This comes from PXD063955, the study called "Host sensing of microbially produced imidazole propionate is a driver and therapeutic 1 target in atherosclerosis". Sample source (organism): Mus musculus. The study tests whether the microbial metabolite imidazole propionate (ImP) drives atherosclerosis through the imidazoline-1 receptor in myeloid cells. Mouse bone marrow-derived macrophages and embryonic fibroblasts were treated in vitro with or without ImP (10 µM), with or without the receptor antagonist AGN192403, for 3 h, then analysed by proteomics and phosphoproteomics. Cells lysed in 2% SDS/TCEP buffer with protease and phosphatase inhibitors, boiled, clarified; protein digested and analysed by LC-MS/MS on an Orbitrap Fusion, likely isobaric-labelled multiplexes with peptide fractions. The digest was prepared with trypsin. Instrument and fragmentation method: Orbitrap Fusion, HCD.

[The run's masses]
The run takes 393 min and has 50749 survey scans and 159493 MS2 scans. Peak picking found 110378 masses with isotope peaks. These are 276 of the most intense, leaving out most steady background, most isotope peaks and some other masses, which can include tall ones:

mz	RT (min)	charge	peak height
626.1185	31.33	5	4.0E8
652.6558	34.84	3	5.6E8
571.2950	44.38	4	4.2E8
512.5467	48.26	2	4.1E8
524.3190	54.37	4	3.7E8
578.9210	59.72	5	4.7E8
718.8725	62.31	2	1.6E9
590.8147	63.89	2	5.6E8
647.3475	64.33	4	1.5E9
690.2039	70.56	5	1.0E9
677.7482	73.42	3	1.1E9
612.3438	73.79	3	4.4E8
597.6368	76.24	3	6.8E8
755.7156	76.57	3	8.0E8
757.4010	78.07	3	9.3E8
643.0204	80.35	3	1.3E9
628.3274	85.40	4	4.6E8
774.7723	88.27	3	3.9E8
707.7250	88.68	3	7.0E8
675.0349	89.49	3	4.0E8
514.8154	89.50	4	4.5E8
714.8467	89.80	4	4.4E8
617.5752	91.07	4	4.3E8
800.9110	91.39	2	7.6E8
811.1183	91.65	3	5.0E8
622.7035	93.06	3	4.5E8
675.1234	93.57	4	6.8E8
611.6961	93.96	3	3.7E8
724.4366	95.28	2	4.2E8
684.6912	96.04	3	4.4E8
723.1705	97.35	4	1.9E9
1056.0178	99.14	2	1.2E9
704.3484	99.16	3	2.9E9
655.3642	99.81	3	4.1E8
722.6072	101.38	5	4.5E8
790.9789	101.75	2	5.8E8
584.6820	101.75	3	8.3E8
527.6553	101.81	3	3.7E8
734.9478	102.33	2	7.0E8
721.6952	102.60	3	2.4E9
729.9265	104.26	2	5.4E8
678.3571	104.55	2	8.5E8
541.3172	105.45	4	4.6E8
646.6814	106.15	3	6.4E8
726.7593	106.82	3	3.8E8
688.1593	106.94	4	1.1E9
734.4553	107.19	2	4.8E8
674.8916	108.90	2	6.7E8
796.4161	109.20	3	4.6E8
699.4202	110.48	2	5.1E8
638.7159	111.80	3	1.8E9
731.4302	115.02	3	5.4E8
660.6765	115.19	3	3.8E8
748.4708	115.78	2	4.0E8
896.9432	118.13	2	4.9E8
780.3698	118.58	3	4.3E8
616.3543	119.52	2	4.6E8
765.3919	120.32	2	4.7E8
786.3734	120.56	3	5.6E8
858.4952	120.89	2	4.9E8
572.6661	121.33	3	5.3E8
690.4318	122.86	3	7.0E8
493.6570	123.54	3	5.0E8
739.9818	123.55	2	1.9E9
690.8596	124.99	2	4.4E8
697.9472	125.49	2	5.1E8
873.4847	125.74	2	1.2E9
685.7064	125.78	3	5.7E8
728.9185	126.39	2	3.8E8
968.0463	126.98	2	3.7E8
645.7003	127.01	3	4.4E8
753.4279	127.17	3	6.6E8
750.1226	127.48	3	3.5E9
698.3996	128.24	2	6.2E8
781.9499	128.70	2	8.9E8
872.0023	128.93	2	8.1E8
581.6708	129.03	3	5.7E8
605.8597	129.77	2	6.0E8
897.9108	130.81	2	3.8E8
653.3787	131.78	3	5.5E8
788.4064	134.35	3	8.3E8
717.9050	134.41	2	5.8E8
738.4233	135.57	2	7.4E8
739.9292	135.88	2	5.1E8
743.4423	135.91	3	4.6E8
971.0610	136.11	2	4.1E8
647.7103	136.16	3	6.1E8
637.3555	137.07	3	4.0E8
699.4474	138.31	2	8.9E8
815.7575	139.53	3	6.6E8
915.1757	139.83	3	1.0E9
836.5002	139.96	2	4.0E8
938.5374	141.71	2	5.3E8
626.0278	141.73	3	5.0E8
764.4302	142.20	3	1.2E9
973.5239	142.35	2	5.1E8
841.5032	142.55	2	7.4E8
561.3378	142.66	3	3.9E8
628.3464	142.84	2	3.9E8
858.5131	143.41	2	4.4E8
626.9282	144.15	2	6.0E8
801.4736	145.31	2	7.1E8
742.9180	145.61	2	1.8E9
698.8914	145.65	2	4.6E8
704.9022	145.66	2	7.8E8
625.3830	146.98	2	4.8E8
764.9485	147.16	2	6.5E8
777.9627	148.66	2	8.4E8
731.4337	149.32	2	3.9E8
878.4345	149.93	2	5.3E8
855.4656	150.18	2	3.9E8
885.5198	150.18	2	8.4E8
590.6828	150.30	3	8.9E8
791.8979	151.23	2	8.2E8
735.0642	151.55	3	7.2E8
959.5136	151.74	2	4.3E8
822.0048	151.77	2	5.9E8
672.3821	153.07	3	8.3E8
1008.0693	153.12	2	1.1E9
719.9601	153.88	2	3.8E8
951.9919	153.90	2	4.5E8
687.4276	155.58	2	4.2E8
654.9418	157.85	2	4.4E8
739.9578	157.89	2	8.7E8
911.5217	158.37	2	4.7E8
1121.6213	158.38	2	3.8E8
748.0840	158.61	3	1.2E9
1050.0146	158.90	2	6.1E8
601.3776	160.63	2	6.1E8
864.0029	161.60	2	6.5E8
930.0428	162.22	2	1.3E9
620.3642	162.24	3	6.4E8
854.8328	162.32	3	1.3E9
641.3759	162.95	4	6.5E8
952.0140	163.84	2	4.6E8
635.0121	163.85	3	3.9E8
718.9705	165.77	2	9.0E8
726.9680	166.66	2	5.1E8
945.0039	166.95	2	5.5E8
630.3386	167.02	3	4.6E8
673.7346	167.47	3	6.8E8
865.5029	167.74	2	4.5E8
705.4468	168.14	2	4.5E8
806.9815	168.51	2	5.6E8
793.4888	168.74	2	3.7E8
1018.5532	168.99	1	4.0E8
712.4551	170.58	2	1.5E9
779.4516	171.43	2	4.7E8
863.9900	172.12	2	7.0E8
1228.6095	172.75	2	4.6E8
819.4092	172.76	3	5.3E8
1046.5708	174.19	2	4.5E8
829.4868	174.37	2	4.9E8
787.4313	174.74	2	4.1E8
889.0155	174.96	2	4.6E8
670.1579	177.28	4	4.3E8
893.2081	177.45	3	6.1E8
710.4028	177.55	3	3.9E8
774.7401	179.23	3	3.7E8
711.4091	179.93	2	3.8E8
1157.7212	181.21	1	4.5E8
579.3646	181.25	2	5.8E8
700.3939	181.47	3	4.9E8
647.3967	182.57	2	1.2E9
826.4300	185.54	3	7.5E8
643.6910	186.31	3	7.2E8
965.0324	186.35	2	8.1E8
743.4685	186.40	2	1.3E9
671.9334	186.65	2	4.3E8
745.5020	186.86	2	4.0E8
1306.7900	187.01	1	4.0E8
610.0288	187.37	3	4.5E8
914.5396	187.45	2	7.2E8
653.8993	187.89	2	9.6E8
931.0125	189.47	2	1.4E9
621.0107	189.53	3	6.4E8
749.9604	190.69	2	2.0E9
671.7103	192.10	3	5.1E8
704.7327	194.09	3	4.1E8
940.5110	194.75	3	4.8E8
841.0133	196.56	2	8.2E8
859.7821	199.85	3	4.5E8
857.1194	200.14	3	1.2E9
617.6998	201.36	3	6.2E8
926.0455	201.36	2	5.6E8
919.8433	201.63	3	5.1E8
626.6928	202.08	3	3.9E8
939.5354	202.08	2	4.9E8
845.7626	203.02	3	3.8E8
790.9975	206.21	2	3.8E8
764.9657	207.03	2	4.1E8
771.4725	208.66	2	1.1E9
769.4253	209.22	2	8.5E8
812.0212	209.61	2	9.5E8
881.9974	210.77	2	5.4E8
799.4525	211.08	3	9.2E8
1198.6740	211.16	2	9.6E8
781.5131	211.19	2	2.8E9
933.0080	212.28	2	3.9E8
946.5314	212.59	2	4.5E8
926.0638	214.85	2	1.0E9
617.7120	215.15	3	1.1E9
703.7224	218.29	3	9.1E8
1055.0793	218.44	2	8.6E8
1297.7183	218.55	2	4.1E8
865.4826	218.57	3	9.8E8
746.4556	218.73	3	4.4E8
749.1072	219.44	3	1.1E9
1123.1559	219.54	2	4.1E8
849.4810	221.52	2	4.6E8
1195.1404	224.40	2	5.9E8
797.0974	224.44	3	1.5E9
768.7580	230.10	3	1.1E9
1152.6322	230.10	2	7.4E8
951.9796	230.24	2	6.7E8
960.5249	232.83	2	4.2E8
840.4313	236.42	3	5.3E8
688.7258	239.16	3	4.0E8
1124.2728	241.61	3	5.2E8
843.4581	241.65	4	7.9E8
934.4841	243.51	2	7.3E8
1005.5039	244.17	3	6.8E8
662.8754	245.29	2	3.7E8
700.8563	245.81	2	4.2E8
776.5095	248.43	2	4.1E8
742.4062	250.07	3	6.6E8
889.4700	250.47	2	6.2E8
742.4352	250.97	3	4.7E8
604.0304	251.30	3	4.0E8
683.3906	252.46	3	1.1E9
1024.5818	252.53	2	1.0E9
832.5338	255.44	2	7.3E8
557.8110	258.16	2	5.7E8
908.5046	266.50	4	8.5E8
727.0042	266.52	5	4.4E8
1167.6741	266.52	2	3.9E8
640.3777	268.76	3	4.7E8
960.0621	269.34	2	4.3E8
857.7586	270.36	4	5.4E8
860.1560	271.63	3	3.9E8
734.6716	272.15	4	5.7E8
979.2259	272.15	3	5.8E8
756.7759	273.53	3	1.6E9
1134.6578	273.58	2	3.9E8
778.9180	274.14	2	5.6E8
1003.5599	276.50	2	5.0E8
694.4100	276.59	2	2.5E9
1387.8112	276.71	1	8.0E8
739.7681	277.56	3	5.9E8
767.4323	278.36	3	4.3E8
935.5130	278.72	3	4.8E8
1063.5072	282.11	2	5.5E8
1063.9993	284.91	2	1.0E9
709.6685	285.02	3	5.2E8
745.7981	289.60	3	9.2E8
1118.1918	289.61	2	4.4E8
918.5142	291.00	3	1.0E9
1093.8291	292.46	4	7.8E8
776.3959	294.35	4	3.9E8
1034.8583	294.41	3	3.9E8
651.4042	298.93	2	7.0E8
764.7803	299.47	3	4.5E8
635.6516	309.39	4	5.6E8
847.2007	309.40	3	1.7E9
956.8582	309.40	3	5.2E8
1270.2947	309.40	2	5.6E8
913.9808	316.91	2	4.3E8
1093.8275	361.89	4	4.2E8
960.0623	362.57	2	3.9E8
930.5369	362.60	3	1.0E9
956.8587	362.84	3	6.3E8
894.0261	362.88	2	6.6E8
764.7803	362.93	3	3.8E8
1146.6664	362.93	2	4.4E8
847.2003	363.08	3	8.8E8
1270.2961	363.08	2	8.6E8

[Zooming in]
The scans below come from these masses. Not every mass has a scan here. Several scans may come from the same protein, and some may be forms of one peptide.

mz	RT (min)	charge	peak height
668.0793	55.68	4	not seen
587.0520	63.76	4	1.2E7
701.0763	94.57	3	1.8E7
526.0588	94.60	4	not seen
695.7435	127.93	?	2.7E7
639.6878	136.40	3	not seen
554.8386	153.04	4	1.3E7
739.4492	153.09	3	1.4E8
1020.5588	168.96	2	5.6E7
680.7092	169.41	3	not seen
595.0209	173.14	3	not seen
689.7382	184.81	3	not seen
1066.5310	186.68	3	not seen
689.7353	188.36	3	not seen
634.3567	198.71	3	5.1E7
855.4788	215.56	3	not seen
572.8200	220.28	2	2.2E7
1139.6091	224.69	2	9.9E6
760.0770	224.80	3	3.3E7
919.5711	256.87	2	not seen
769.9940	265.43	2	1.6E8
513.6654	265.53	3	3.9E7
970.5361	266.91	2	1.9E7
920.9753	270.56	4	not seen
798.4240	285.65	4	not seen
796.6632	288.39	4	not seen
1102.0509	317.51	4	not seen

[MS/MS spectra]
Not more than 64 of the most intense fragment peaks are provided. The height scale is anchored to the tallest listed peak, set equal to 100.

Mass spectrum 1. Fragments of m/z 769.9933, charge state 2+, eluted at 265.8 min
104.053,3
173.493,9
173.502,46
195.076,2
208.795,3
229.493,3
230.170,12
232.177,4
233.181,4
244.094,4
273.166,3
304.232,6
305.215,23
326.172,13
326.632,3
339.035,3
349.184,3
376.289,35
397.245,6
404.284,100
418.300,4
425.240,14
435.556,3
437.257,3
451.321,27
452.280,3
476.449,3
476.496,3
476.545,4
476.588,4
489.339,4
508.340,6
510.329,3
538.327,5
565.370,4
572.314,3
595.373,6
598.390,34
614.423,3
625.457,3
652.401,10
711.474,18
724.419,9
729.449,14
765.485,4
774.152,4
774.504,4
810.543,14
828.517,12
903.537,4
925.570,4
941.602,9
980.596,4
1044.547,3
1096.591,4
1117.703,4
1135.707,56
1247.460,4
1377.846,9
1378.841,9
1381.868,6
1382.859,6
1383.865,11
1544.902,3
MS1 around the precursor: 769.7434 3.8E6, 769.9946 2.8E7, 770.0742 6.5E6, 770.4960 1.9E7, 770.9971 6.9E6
Interpreted peaks:
y1 451.32
y2 598.39
y3 711.47
y4 810.54
y5 925.57
y7 1135.71
b1 404.28
b3 614.42
b4 729.45
b5 828.52
b6 941.60
y7-H2O 1117.70
a1 376.29
int. PLD 326.17
int. PLDV 425.24
int. PLDVI 538.33
tag ion 305.22
Proposed sequence: (+304.21)-VPLDVIFK(+304.21) - 0.99
Protein: Lysosome-associated membrane glycoprotein 2 (Lamp2, P17047)
Probable second peptide in the scan: (+304.21)-LAYLSDEMNEIESGK(+304.21), charge 3, m/z 769.74; its peaks: b2 489.34, y2 508.34, y3 595.37, b3 652.40, y4 724.42, b4 765.49, b7 1096.59

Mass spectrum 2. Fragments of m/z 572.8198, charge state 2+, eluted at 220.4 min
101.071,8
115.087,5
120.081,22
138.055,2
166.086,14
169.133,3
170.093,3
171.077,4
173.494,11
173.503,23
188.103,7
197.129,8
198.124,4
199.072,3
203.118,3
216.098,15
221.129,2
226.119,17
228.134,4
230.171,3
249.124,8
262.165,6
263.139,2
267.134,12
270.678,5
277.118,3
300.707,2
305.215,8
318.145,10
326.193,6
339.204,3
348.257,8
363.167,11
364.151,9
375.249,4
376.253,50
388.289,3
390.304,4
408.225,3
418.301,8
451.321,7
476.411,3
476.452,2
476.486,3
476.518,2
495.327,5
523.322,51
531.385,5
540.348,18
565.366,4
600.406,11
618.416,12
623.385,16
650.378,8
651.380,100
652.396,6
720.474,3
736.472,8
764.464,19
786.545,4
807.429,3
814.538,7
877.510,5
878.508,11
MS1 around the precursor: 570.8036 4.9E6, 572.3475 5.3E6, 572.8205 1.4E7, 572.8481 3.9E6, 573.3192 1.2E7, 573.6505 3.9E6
Interpreted peaks:
y1 166.09
y2 267.13
b1 376.25
b2 523.32
b3 651.38
b4 764.46
b5 878.51
y2-H2O 249.12
y3-H2O 363.17
y3-NH3 364.15
a1 348.26
a2 495.33
a3 623.39
a4 736.47
int. NT-CO 188.10
int. NT 216.10
int. IN 228.13
immonium Q 101.07
immonium F 120.08
tag ion 305.22
Proposed sequence: (+304.21)-AFQINTF - 0.99
Protein: Lysosome-associated membrane glycoprotein 2 (Lamp2, P17047)

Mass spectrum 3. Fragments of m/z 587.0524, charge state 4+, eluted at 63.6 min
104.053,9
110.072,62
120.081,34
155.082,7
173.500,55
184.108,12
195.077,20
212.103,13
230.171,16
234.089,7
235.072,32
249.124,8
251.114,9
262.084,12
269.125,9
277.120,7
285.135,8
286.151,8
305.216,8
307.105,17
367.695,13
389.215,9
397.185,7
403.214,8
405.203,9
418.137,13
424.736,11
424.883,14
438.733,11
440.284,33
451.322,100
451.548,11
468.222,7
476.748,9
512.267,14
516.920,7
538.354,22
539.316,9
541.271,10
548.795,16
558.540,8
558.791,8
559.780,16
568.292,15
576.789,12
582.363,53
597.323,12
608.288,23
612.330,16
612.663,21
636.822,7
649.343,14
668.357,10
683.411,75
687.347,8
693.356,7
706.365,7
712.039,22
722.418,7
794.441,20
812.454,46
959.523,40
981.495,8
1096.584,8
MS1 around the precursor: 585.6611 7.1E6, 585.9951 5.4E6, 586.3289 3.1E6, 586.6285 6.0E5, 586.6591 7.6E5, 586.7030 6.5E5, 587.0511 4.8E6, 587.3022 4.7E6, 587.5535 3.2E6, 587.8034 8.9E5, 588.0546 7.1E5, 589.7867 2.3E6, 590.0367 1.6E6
Interpreted peaks:
y1 451.32
y2 582.36
y3 683.41
y4 812.45
y5 959.52
y6 1096.58
y6 2+ 548.80
y4-H2O 794.44
int. PG 155.08
int. FE-CO 249.12
int. PGN 269.13
int. FE 277.12
int. HF 285.14
int. PGNQ 397.19
int. PGNQA 468.22
immonium M 104.05
immonium H 110.07
immonium F 120.08
tag ion 305.22
Proposed sequence: (+304.21)-NPGNQAAYEHFETMK(+304.21) - 0.90
Protein: Vinculin (Vcl, Q64727)

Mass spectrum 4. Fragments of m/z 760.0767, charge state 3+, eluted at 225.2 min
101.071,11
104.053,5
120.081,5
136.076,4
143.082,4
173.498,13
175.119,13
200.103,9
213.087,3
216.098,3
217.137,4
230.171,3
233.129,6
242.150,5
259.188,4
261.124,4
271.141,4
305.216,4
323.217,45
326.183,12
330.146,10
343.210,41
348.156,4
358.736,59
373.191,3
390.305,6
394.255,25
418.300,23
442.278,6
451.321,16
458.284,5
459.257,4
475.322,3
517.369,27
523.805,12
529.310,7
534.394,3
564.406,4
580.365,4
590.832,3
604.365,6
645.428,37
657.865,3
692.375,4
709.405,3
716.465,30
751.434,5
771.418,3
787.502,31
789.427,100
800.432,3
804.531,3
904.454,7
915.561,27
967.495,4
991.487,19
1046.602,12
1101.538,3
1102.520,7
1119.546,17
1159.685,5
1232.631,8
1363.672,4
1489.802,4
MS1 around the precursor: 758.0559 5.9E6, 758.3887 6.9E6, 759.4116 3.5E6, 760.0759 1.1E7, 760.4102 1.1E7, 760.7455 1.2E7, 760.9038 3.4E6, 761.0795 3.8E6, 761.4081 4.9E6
Interpreted peaks:
y1 175.12
y3 343.21
y4 442.28
y5 529.31
y6 692.38
y7 789.43
y8 904.45
y9 991.49
y10 1119.55
y11 1232.63
y12 1363.67
b1 418.30
b2 517.37
b3 645.43
b4 716.47
b5 787.50
b6 915.56
b7 1046.60
b8 1159.69
b11 1489.80
y3-NH3 326.18
y7-H2O 771.42
y10-H2O 1101.54
y10-NH3 1102.52
a1 390.31
int. AA 143.08
int. QA 200.10
int. DP 213.09
int. QS 216.10
int. PY-CO 233.13
int. LQ 242.15
int. PY 261.12
int. QAA 271.14
int. PYS-H2O 330.15
int. PYS 348.16
int. QML 373.19
immonium Q 101.07
immonium M 104.05
immonium Y 136.08
tag ion 305.22
Proposed sequence: (+304.21)-LVQAAQMLQSDPYSVPAR - 0.99
Protein: Vinculin (Vcl, Q64727)

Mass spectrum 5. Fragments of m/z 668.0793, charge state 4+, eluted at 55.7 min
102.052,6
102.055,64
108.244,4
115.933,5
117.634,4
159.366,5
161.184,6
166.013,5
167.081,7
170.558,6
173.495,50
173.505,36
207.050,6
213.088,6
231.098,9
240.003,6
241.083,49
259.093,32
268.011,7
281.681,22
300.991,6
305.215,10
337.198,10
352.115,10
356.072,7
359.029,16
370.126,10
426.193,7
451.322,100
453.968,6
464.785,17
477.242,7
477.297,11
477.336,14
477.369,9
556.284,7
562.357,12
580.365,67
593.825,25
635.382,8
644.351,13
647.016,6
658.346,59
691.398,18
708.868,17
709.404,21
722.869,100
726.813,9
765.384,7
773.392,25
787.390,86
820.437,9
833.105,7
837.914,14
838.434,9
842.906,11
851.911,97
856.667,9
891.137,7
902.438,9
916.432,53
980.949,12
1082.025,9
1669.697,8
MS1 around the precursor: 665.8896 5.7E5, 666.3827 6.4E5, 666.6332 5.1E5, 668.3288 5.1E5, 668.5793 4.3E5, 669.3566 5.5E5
Interpreted peaks:
y1 451.32
y2 580.37
y3 709.40
b5 2+ 464.79
b7 2+ 593.83
b8 2+ 658.35
b9 2+ 722.87
b10 2+ 787.39
b11 2+ 851.91
b12 2+ 916.43
b13 2+ 980.95
y2-H2O 562.36
y2-H2O 2+ 281.68
y3-H2O 691.40
y4-H2O 820.44
b11-H2O 2+ 842.91
int. EE-CO 231.10
int. EE-H2O 241.08
int. EE 259.09
immonium E 102.06
tag ion 305.22
Proposed sequence: (+304.21)-RLPEQEEEEEEEEEEK(+304.21) - 0.99
Protein: Protein phosphatase 1F (Ppm1f, Q8CGA0)

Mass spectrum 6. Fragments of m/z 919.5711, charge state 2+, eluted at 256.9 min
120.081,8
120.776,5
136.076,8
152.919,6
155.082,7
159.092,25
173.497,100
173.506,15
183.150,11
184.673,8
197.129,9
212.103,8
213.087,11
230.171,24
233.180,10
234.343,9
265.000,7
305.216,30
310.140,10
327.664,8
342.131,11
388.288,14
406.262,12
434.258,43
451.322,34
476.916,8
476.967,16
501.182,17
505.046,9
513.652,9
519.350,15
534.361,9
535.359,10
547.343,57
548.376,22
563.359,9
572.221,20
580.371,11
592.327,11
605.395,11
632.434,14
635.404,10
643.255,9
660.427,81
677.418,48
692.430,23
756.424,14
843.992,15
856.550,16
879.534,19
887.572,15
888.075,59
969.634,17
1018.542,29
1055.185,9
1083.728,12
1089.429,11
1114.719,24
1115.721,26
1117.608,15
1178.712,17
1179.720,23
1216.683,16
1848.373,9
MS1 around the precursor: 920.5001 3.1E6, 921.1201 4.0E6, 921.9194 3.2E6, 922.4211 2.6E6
Interpreted peaks:
y1 451.32
y4 756.42
y8 1178.71
b1 434.26
b2 547.34
b3 660.43
b5 856.55
b6 969.63
y2-CH4SO 534.36
y3-CH4SO 605.40
y4-CH4SO 692.43
y8-CH4SO 1114.72
a1 406.26
a2 519.35
a3 632.43
prec-CH4SO 2+ 887.57
tag ion 305.22
y8-CH4SO 13C 1115.72
y8 13C 1179.72
Proposed sequence: (+304.21)-ELLPVLISAM(+15.99)K(+304.21) - 0.99
Protein: Vinculin (Vcl, Q64727)

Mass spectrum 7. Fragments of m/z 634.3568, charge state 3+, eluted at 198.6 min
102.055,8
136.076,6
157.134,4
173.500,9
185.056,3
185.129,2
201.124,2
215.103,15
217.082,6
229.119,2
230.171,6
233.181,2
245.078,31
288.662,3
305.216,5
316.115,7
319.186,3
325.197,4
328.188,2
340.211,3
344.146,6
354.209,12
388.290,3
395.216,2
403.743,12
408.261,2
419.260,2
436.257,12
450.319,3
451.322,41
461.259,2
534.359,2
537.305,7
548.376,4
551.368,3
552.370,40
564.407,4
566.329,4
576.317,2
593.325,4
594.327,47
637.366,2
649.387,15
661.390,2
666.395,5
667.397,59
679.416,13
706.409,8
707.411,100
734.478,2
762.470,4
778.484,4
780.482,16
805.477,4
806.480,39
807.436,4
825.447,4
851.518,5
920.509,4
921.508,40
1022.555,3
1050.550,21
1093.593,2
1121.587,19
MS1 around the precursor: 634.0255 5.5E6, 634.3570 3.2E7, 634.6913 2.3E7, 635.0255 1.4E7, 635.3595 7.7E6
Interpreted peaks:
y1 451.32
y2 552.37
y3 667.40
y4 780.48
y5 851.52
b1 436.26
b2 537.31
b3 594.33
b4 707.41
b5 806.48
b6 921.51
b7 1050.55
b8 1121.59
y2-H2O 534.36
y3-H2O 649.39
y3-H2O 2+ 325.20
y4-H2O 762.47
b3-H2O 576.32
a1 408.26
a3 566.33
a4 679.42
a5 778.48
a7 1022.56
a8 1093.59
int. AI-CO 157.13
int. AI 185.13
int. ID-CO 201.12
int. VD 215.10
int. DT 217.08
int. ID 229.12
int. DE 245.08
int. DEA 316.12
int. LVD 328.19
int. VDE 344.15
immonium E 102.06
tag ion 305.22
Proposed sequence: (+304.21)-MTGLVDEAIDTK(+304.21) - 0.99
Protein: Vinculin (Vcl, Q64727)

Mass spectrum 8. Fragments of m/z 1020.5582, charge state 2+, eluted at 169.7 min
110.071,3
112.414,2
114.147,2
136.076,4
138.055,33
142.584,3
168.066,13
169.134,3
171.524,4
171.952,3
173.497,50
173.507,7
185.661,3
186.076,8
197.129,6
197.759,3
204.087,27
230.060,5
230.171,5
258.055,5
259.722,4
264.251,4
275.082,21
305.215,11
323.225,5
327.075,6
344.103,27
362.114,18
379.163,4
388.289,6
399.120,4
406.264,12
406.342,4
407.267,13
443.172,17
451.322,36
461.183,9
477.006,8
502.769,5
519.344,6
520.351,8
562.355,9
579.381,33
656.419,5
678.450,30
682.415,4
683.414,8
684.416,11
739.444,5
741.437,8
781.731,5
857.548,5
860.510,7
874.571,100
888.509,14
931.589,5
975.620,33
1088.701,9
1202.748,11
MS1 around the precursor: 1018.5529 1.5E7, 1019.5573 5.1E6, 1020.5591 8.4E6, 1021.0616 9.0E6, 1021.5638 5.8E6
Interpreted peaks:
y1 451.32
y2 579.38
y3 678.45
y5 874.57
y6 975.62
y7 1088.70
y8 1202.75
y9 2+ 683.41
b2 275.08
b3 362.11
b4 461.18
y2-NH3 562.36
y5-NH3 857.55
b2-NH3 258.06
b3-H2O 344.10
b4-H2O 443.17
int. PV-CO 169.13
int. PV 197.13
int. TYN 379.16
immonium Y 136.08
tag ion 305.22
Proposed sequence: C(+57.02)NSVLTYNLTPVVQK(+304.21) - 0.99
Protein: Lysosome-associated membrane glycoprotein 2 (Lamp2, P17047)

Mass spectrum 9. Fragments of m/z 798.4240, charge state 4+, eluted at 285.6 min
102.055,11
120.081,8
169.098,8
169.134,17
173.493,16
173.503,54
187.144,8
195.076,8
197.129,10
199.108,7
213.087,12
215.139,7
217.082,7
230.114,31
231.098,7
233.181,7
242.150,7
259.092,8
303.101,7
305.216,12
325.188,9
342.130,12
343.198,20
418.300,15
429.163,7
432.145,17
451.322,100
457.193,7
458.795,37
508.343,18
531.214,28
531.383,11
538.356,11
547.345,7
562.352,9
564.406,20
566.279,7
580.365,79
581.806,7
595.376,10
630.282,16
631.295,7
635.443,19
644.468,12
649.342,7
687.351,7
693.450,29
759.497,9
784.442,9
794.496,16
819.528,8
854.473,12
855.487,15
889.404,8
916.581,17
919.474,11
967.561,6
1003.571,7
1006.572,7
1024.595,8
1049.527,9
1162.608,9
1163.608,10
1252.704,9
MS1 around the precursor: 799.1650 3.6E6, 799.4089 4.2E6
Interpreted peaks:
y1 451.32
y2 538.36
y5 819.53
y6 916.58
y6 2+ 458.80
b2 547.35
b6 919.47
int. PED 342.13
int. SPED 429.16
immonium E 102.06
tag ion 305.22
Proposed sequence: (+304.21)-ELGEGEETELASPEDLLSAPPALSK(+304.21) - 0.90
Protein: Reticulophagy regulator 2 (Retreg2, Q6NS82)

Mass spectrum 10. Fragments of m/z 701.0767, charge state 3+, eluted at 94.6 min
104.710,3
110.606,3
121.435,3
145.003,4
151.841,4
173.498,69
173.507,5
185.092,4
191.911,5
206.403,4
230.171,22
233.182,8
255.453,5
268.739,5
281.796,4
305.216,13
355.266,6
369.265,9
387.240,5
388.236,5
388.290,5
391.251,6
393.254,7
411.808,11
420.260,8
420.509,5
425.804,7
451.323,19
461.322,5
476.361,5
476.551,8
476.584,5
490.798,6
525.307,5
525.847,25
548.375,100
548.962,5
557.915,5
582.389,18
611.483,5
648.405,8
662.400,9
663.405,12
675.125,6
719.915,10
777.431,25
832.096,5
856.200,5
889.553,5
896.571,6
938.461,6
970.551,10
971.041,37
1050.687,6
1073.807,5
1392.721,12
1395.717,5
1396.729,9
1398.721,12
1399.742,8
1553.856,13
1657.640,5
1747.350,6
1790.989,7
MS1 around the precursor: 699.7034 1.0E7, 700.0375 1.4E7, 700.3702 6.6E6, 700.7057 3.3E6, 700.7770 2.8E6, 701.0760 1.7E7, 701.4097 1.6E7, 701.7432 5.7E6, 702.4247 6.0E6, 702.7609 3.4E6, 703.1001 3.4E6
Interpreted peaks:
y1 451.32
y2 548.38
y3 663.41
y5 938.46
b1 2+ 369.27
b2 2+ 425.80
b3 2+ 461.32
b4 1050.69
b4 2+ 525.85
b5 2+ 582.39
b6 2+ 662.40
b7 2+ 719.92
b8 1553.86
b8 2+ 777.43
tag ion 305.22
Proposed sequence: (+304.21)-K(+304.21)IAELC(+57.02)DDPK(+304.21) - 0.99
Protein: Vinculin (Vcl, Q64727)

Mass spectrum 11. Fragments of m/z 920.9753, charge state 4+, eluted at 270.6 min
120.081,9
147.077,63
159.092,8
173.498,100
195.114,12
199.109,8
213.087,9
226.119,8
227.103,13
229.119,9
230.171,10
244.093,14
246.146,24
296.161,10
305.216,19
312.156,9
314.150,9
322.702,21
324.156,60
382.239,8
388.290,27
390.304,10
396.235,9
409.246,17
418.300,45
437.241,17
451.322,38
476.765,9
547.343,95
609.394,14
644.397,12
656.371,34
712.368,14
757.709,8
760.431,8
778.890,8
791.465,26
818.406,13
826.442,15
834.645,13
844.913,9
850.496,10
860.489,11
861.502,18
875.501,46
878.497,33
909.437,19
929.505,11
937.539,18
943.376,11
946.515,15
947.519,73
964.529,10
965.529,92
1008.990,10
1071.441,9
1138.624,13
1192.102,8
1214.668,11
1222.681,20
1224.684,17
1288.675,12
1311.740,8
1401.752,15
Interpreted peaks: no ion series assigned
Proposed sequence: not identified

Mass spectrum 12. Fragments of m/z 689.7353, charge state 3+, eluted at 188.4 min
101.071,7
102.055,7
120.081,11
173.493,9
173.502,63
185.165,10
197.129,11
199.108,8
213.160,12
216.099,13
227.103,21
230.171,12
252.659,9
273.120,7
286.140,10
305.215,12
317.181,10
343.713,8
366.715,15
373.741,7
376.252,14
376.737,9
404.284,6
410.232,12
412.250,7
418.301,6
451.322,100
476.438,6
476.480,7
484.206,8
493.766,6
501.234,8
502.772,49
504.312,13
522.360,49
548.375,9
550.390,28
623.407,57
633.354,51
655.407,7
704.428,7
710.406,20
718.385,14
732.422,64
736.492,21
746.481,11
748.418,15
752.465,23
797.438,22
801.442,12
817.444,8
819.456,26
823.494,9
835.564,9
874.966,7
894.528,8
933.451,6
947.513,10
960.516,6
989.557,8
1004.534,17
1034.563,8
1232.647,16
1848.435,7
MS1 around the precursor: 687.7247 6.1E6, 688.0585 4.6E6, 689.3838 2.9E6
Interpreted peaks:
y1 451.32
y2 522.36
y3 623.41
y4 736.49
y5 835.56
b1 376.25
b2 504.31
b3 633.35
b4 732.42
b5 819.46
b6 947.51
b7 1004.53
b9 1232.65
b5-H2O 801.44
a4 704.43
int. VL-CO 185.17
int. VL 213.16
int. SQ 216.10
int. SQG 273.12
int. GLD 286.14
immonium Q 101.07
tag ion 305.22
Proposed sequence: (+304.21)-AQQ(+0.98)VSQGLDVLTAK(+304.21) - 0.99
Protein: Vinculin (Vcl, Q64727)

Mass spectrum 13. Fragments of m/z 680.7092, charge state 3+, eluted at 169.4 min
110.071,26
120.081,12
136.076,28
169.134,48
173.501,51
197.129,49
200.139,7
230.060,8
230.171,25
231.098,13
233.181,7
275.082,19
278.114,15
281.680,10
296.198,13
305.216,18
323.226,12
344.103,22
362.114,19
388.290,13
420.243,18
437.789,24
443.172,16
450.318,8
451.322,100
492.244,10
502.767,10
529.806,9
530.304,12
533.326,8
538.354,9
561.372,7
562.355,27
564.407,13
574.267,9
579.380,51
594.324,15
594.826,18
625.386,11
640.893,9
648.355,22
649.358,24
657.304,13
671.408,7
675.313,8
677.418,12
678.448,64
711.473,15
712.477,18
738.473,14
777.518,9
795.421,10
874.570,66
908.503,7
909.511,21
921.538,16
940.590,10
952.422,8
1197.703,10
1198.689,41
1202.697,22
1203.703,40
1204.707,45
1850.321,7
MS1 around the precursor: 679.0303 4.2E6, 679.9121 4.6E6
The same neutral mass as scan 8, in a different charge state and at about the same time. Recurring here: that scan's b2, b3, y1, y2, y3 and y5.
Interpreted peaks:
y1 451.32
y2 579.38
y3 678.45
y4 777.52
y5 874.57
y5 2+ 437.79
b2 275.08
b3 362.11
b5 574.27
b6 675.31
b8 952.42
y2-H2O 561.37
y2-NH3 562.36
y2-NH3 2+ 281.68
b3-H2O 344.10
b4-H2O 443.17
b6-H2O 657.30
int. PVV 296.20
int. LTYN 492.24
immonium Y 136.08
tag ion 305.22
Proposed sequence: C(+57.02)NSVLTYNLTPVVQK(+304.21) - 0.99
Protein: Lysosome-associated membrane glycoprotein 2 (Lamp2, P17047)

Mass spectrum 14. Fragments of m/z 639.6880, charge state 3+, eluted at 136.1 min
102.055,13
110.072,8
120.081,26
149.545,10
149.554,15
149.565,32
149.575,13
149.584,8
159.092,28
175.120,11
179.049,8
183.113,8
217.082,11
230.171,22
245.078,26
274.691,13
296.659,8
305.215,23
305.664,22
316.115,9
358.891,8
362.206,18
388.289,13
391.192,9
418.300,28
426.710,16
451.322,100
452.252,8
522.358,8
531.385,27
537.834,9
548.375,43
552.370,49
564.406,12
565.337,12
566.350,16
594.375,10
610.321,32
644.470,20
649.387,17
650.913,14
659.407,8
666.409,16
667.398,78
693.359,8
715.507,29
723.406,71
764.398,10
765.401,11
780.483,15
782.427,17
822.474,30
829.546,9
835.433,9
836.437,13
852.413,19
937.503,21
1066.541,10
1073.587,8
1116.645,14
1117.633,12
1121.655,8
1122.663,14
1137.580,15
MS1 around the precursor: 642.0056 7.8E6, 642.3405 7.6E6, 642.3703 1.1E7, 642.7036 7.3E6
Relative to scan 7, this peptide measures about 15.99 Da heavier. The peaks in common include that scan's y1, y2, y3 and y4. Shifted by that mass: that scan's b1 to 452.25, b3 to 610.32, b4 to 723.41, b5 to 822.47, b6 to 937.50.
Interpreted peaks:
y1 451.32
y2 552.37
y3 667.40
y4 780.48
b1 452.25
b3 610.32
b4 723.41
b5 822.47
b6 937.50
b7 1066.54
b8 1137.58
y3-H2O 649.39
b4-CH4SO 659.41
b8-CH4SO 1073.59
int. DEA 316.12
immonium E 102.06
tag ion 305.22
Proposed sequence: (+304.21)-M(+15.99)TGLVDEAIDTK(+304.21) - 0.99
Protein: Vinculin (Vcl, Q64727)

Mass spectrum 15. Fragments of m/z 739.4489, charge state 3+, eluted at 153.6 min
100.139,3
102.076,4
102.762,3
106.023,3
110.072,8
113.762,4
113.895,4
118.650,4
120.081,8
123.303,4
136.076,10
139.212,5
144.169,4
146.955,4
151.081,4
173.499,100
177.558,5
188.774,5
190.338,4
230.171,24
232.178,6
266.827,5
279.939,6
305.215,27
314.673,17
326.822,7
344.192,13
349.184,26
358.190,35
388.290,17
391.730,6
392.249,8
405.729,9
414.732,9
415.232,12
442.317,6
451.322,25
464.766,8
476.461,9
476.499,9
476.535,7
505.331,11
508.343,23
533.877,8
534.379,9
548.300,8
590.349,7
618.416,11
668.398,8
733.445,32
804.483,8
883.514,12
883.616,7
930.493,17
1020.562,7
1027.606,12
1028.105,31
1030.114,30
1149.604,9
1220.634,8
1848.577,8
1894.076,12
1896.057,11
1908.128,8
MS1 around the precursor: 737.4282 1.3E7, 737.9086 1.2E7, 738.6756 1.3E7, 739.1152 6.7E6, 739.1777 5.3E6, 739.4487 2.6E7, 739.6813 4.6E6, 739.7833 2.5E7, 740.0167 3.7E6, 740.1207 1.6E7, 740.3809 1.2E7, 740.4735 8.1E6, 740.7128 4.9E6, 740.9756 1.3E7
Interpreted peaks:
y1 451.32
y2 883.62
y2 2+ 442.32
y4 2+ 534.38
b1 392.25
b2 505.33
b3 618.42
b4 733.45
b5 804.48
b7 1020.56
b8 1149.60
b9 1220.63
b11 2+ 883.51
tag ion 305.22
Proposed sequence: (+304.21)-SLLDASEEAIK(+304.21)K(+304.21) - 0.99
Protein: Vinculin (Vcl, Q64727)

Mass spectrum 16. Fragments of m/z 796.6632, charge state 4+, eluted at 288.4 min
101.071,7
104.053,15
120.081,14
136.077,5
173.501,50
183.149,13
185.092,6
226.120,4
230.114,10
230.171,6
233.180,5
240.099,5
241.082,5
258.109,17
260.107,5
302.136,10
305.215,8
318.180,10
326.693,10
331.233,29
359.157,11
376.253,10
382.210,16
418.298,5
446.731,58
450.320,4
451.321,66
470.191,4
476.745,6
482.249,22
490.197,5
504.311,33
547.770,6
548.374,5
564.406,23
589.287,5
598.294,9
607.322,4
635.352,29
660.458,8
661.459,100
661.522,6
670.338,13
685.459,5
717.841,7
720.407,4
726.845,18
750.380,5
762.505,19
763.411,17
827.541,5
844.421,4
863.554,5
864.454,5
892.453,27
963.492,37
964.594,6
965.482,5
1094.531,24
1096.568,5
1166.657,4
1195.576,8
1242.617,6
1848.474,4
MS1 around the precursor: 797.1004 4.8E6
Interpreted peaks:
y1 451.32
y2 564.41
y3 661.46
y3 2+ 331.23
y4 762.51
y5 863.55
y6 964.59
y8 1166.66
b1 376.25
b2 504.31
b3 635.35
b4 763.41
b5 892.45
b6 963.49
a5 864.45
int. TQ 230.11
int. QE-H2O 240.10
int. QE 258.11
int. QM 260.11
int. VSD 302.14
int. TQE 359.16
immonium Q 101.07
immonium M 104.05
immonium F 120.08
tag ion 305.22
Proposed sequence: (+304.21)-AQMQEAM(+15.99)TQEVSDVFSDTTTPIK(+304.21) selected as M+2 - 0.85; else something unlisted - 0.15
Protein: Vinculin (Vcl, Q64727)

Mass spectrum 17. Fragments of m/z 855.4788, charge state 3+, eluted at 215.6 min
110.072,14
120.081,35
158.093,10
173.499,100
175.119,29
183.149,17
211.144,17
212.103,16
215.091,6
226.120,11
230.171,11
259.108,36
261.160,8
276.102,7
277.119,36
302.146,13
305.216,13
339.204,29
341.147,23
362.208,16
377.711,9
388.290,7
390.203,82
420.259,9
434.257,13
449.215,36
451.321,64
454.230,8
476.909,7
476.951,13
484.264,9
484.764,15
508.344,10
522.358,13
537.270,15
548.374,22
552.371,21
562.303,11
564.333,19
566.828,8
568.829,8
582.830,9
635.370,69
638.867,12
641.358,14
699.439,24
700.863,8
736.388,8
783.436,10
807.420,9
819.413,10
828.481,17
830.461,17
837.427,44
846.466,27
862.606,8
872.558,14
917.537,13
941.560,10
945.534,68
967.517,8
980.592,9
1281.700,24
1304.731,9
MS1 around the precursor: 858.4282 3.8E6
Interpreted peaks:
y1 451.32
y2 552.37
y3 699.44
y4 828.48
y5 941.56
y8 1281.70
y8 2+ 641.36
b3 564.33
b4 635.37
b7 846.47
b8 945.53
a8 917.54
int. PGG 212.10
int. APG 226.12
int. PLQ 339.20
int. PQD 341.15
int. LEF 390.20
int. PQDL 454.23
immonium F 120.08
tag ion 305.22
Proposed sequence: (+304.21)-TSAAPGGVPLQPQDLEFTK(+304.21) - 0.99
Protein: Cytochrome b-c1 complex subunit 2, mitochondrial (Uqcrc2, Q9DB77)

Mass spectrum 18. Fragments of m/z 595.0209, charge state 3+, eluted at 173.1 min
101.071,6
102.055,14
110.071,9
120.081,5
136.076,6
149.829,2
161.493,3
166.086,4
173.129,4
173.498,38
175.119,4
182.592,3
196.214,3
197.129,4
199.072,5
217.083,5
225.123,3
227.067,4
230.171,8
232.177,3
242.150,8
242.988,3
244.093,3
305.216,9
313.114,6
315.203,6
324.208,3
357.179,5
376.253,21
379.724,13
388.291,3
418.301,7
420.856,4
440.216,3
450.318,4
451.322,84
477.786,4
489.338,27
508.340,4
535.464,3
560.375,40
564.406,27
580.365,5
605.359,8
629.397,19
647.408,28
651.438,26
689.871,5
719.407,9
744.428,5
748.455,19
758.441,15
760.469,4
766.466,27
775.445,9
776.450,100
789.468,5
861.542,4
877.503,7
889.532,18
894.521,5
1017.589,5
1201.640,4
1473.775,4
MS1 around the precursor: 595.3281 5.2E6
Interpreted peaks:
y1 451.32
y2 564.41
y3 651.44
y4 766.47
y5 894.52
b1 376.25
b2 489.34
b3 560.38
b4 647.41
b5 776.45
b6 889.53
b7 1017.59
y4-H2O 748.46
y5-NH3 877.50
b4-H2O 629.40
b5-H2O 758.44
b9-H2O 1201.64
a6 861.54
int. SQ(+0.98)-H2O 199.07
int. SQ(+0.98) 217.08
int. LQ 242.15
int. QD 244.09
int. LQD 357.18
immonium Q 101.07
tag ion 305.22
Proposed sequence: (+304.21)-ALASQ(+0.98)LQDSLK(+304.21) - 0.99
Protein: Vinculin (Vcl, Q64727)

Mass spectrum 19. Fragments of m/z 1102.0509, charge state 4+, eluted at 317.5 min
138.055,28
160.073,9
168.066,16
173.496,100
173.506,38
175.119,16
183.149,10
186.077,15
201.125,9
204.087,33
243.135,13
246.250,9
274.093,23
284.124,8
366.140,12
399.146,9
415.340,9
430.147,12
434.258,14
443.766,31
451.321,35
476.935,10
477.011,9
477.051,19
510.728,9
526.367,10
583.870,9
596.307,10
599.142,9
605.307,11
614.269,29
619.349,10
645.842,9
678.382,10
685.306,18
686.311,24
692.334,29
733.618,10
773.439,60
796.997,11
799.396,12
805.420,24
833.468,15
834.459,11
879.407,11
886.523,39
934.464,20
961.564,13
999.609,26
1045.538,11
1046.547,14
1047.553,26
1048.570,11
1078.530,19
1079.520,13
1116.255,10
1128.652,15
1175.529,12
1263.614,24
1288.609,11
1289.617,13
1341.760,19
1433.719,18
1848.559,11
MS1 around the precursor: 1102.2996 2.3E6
Interpreted peaks:
y1 175.12
y5 605.31
y6 692.33
y7 805.42
y8 934.46
y9 1047.55
y11 1263.61
y13 1433.72
b1 434.26
b4 773.44
b5 886.52
b6 999.61
b7 1128.65
b10 1341.76
Proposed sequence: (+304.21)-EPLELLEGGVQGTGDAQADVGSQDLSTGLSELEISNTSQR - 0.90
Protein: Protein phosphatase 1F (Ppm1f, Q8CGA0)

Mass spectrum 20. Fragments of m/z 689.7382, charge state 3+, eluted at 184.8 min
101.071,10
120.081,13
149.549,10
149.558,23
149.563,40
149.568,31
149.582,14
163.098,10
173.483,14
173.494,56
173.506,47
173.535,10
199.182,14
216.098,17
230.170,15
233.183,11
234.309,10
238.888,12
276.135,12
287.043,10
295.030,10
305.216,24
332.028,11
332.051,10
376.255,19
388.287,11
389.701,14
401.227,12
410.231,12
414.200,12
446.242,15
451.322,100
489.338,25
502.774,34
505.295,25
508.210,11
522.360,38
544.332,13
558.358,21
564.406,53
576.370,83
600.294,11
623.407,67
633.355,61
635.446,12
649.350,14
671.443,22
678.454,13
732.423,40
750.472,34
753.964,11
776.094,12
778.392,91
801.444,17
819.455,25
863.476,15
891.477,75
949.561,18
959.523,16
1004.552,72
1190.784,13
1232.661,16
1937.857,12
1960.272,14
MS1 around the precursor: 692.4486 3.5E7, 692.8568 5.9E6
Same precursor as scan 12, but 4 min earlier. A modification may sit on another residue here, which would move the fragments between the two sites. Recurring here: that scan's b1, b3, b4, b5, b9, y1, y2 and y3.
Interpreted peaks:
y1 451.32
y2 522.36
y3 623.41
b1 376.26
b2 505.30
b3 633.36
b4 732.42
b5 819.46
b9 1232.66
b5-H2O 801.44
int. QGLD 414.20
immonium Q 101.07
tag ion 305.22
Proposed sequence: (+304.21)-AQ(+0.98)QVSQGLDVLTAK(+304.21) - 0.98
Protein: Vinculin (Vcl, Q64727)

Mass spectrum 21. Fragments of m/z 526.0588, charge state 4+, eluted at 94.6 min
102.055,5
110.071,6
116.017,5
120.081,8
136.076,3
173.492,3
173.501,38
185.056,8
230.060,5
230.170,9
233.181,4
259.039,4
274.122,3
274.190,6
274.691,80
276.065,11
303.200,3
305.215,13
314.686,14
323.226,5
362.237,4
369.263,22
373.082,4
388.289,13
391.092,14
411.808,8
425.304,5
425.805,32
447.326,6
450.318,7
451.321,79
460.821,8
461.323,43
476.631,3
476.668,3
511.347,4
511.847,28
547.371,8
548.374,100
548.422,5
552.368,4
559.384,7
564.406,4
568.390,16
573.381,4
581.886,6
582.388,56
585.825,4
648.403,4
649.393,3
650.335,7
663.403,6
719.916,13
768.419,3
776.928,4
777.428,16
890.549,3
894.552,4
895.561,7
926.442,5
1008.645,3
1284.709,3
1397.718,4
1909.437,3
The same neutral mass as scan 10, in a different charge state and at about the same time. Shared peaks include that scan's b2 2+, b3 2+, b5 2+, b7 2+, b8 2+, y1, y2 and y3.
Interpreted peaks:
y1 451.32
y2 548.37
y2 2+ 274.69
y3 663.40
b1 2+ 369.26
b2 2+ 425.81
b3 2+ 461.32
b5 2+ 582.39
b7 2+ 719.92
b8 2+ 777.43
b5-H2O 2+ 573.38
b8-H2O 2+ 768.42
int. LC(+57.02) 274.12
int. C(+57.02)D 276.07
int. C(+57.02)DD 391.09
immonium E 102.06
tag ion 305.22
Proposed sequence: (+304.21)-K(+304.21)IAELC(+57.02)DDPK(+304.21) - 0.99
Protein: Vinculin (Vcl, Q64727)

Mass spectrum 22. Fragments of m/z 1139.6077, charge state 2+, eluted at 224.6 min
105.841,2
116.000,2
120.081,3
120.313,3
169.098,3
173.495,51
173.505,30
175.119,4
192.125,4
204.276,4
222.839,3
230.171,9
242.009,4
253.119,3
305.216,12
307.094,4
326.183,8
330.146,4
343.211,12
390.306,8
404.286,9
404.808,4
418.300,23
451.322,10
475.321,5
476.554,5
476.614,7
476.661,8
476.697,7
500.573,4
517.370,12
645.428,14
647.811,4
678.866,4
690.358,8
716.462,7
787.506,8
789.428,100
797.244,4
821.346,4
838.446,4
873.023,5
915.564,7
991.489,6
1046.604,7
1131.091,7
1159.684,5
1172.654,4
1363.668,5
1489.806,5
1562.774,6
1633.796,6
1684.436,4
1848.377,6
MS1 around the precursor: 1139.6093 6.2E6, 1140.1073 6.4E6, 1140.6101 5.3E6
Same neutral mass as scan 4, at another charge. Shared peaks include scan 4's b7, b8, b11, y1, y3, y7, y9 and y12.
Interpreted peaks:
y1 175.12
y3 343.21
y7 789.43
y9 991.49
y12 1363.67
y14 1562.77
y15 1633.80
b1 418.30
b2 517.37
b3 645.43
b4 716.46
b5 787.51
b6 915.56
b7 1046.60
b8 1159.68
b11 1489.81
y3-NH3 326.18
a1 390.31
int. PA 169.10
tag ion 305.22
Proposed sequence: (+304.21)-LVQAAQMLQSDPYSVPAR - 0.99
Protein: Vinculin (Vcl, Q64727)

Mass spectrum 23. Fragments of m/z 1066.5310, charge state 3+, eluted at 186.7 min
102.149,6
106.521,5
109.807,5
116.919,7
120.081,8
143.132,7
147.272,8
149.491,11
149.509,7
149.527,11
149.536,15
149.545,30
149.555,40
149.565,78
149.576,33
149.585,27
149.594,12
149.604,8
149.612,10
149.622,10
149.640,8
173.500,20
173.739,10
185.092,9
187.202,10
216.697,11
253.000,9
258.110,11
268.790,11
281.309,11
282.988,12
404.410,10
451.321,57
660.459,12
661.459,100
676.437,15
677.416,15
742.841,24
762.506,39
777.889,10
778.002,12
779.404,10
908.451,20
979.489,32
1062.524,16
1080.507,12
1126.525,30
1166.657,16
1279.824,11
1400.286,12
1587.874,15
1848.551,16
Interpreted peaks:
y1 451.32
y3 661.46
y4 762.51
y8 1166.66
b4 779.40
b5 908.45
b6 979.49
b7 1126.53
b7-CH4SO 1062.52
immonium F 120.08
Proposed sequence: (+304.21)-AQM(+15.99)QEAM(+15.99)TQEVSDVFSDTTTPIK(+304.21) - 0.90
Protein: Vinculin (Vcl, Q64727)

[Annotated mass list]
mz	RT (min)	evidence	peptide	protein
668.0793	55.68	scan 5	(+304.21)-RLPEQEEEEEEEEEEK(+304.21)	Ppm1f
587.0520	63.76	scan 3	(+304.21)-NPGNQAAYEHFETMK(+304.21)	Vcl
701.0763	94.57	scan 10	(+304.21)-K(+304.21)IAELC(+57.02)DDPK(+304.21)	Vcl
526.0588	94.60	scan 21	(+304.21)-K(+304.21)IAELC(+57.02)DDPK(+304.21)	Vcl
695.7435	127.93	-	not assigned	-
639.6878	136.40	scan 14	(+304.21)-M(+15.99)TGLVDEAIDTK(+304.21)	Vcl
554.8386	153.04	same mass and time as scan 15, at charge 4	(+304.21)-SLLDASEEAIK(+304.21)K(+304.21)	Vcl
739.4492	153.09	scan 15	(+304.21)-SLLDASEEAIK(+304.21)K(+304.21)	Vcl
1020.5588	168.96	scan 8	C(+57.02)NSVLTYNLTPVVQK(+304.21)	Lamp2
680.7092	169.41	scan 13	C(+57.02)NSVLTYNLTPVVQK(+304.21)	Lamp2
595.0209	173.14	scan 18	(+304.21)-ALASQ(+0.98)LQDSLK(+304.21)	Vcl
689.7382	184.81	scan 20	(+304.21)-AQ(+0.98)QVSQGLDVLTAK(+304.21)	Vcl
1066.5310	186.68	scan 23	(+304.21)-AQM(+15.99)QEAM(+15.99)TQEVSDVFSDTTTPIK(+304.21)	Vcl
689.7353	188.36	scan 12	(+304.21)-AQQ(+0.98)VSQGLDVLTAK(+304.21)	Vcl
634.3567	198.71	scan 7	(+304.21)-MTGLVDEAIDTK(+304.21)	Vcl
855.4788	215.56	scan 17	(+304.21)-TSAAPGGVPLQPQDLEFTK(+304.21)	Uqcrc2
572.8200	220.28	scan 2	(+304.21)-AFQINTF	Lamp2
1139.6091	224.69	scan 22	(+304.21)-LVQAAQMLQSDPYSVPAR	Vcl
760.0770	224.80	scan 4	(+304.21)-LVQAAQMLQSDPYSVPAR	Vcl
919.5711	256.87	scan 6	(+304.21)-ELLPVLISAM(+15.99)K(+304.21)	Vcl
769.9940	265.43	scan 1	(+304.21)-VPLDVIFK(+304.21)	Lamp2
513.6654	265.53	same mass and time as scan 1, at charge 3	(+304.21)-VPLDVIFK(+304.21)	Lamp2
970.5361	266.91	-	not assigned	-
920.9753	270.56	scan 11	not assigned	-
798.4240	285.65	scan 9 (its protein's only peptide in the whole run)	(+304.21)-ELGEGEETELASPEDLLSAPPALSK(+304.21)	Retreg2 (rests on one peptide)
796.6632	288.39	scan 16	(+304.21)-AQMQEAM(+15.99)TQEVSDVFSDTTTPIK(+304.21) selected as M+2	Vcl
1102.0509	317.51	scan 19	(+304.21)-EPLELLEGGVQGTGDAQADVGSQDLSTGLSELEISNTSQR	Ppm1f

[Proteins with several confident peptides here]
- Scans 1, 2, 8 and 13: 3 peptides of Lysosome-associated membrane glycoprotein 2 (Lamp2, P17047). These scans cover residues 141-163 and 347-353 of its 415 residues.
- Scans 3, 4, 6, 7, 10, 12, 14, 15, 16, 18, 20, 21, 22 and 23: 9 peptides of Vinculin (Vcl, Q64727). These scans cover residues 88-105, 200-210, 353-366, 417-426, 571-581, 585-607, 685-699 and 709-732 of its 1066 residues.
- Scans 5 and 19: 2 peptides of Protein phosphatase 1F (Ppm1f, Q8CGA0). These scans cover residues 96-111 and 412-451 of its 452 residues.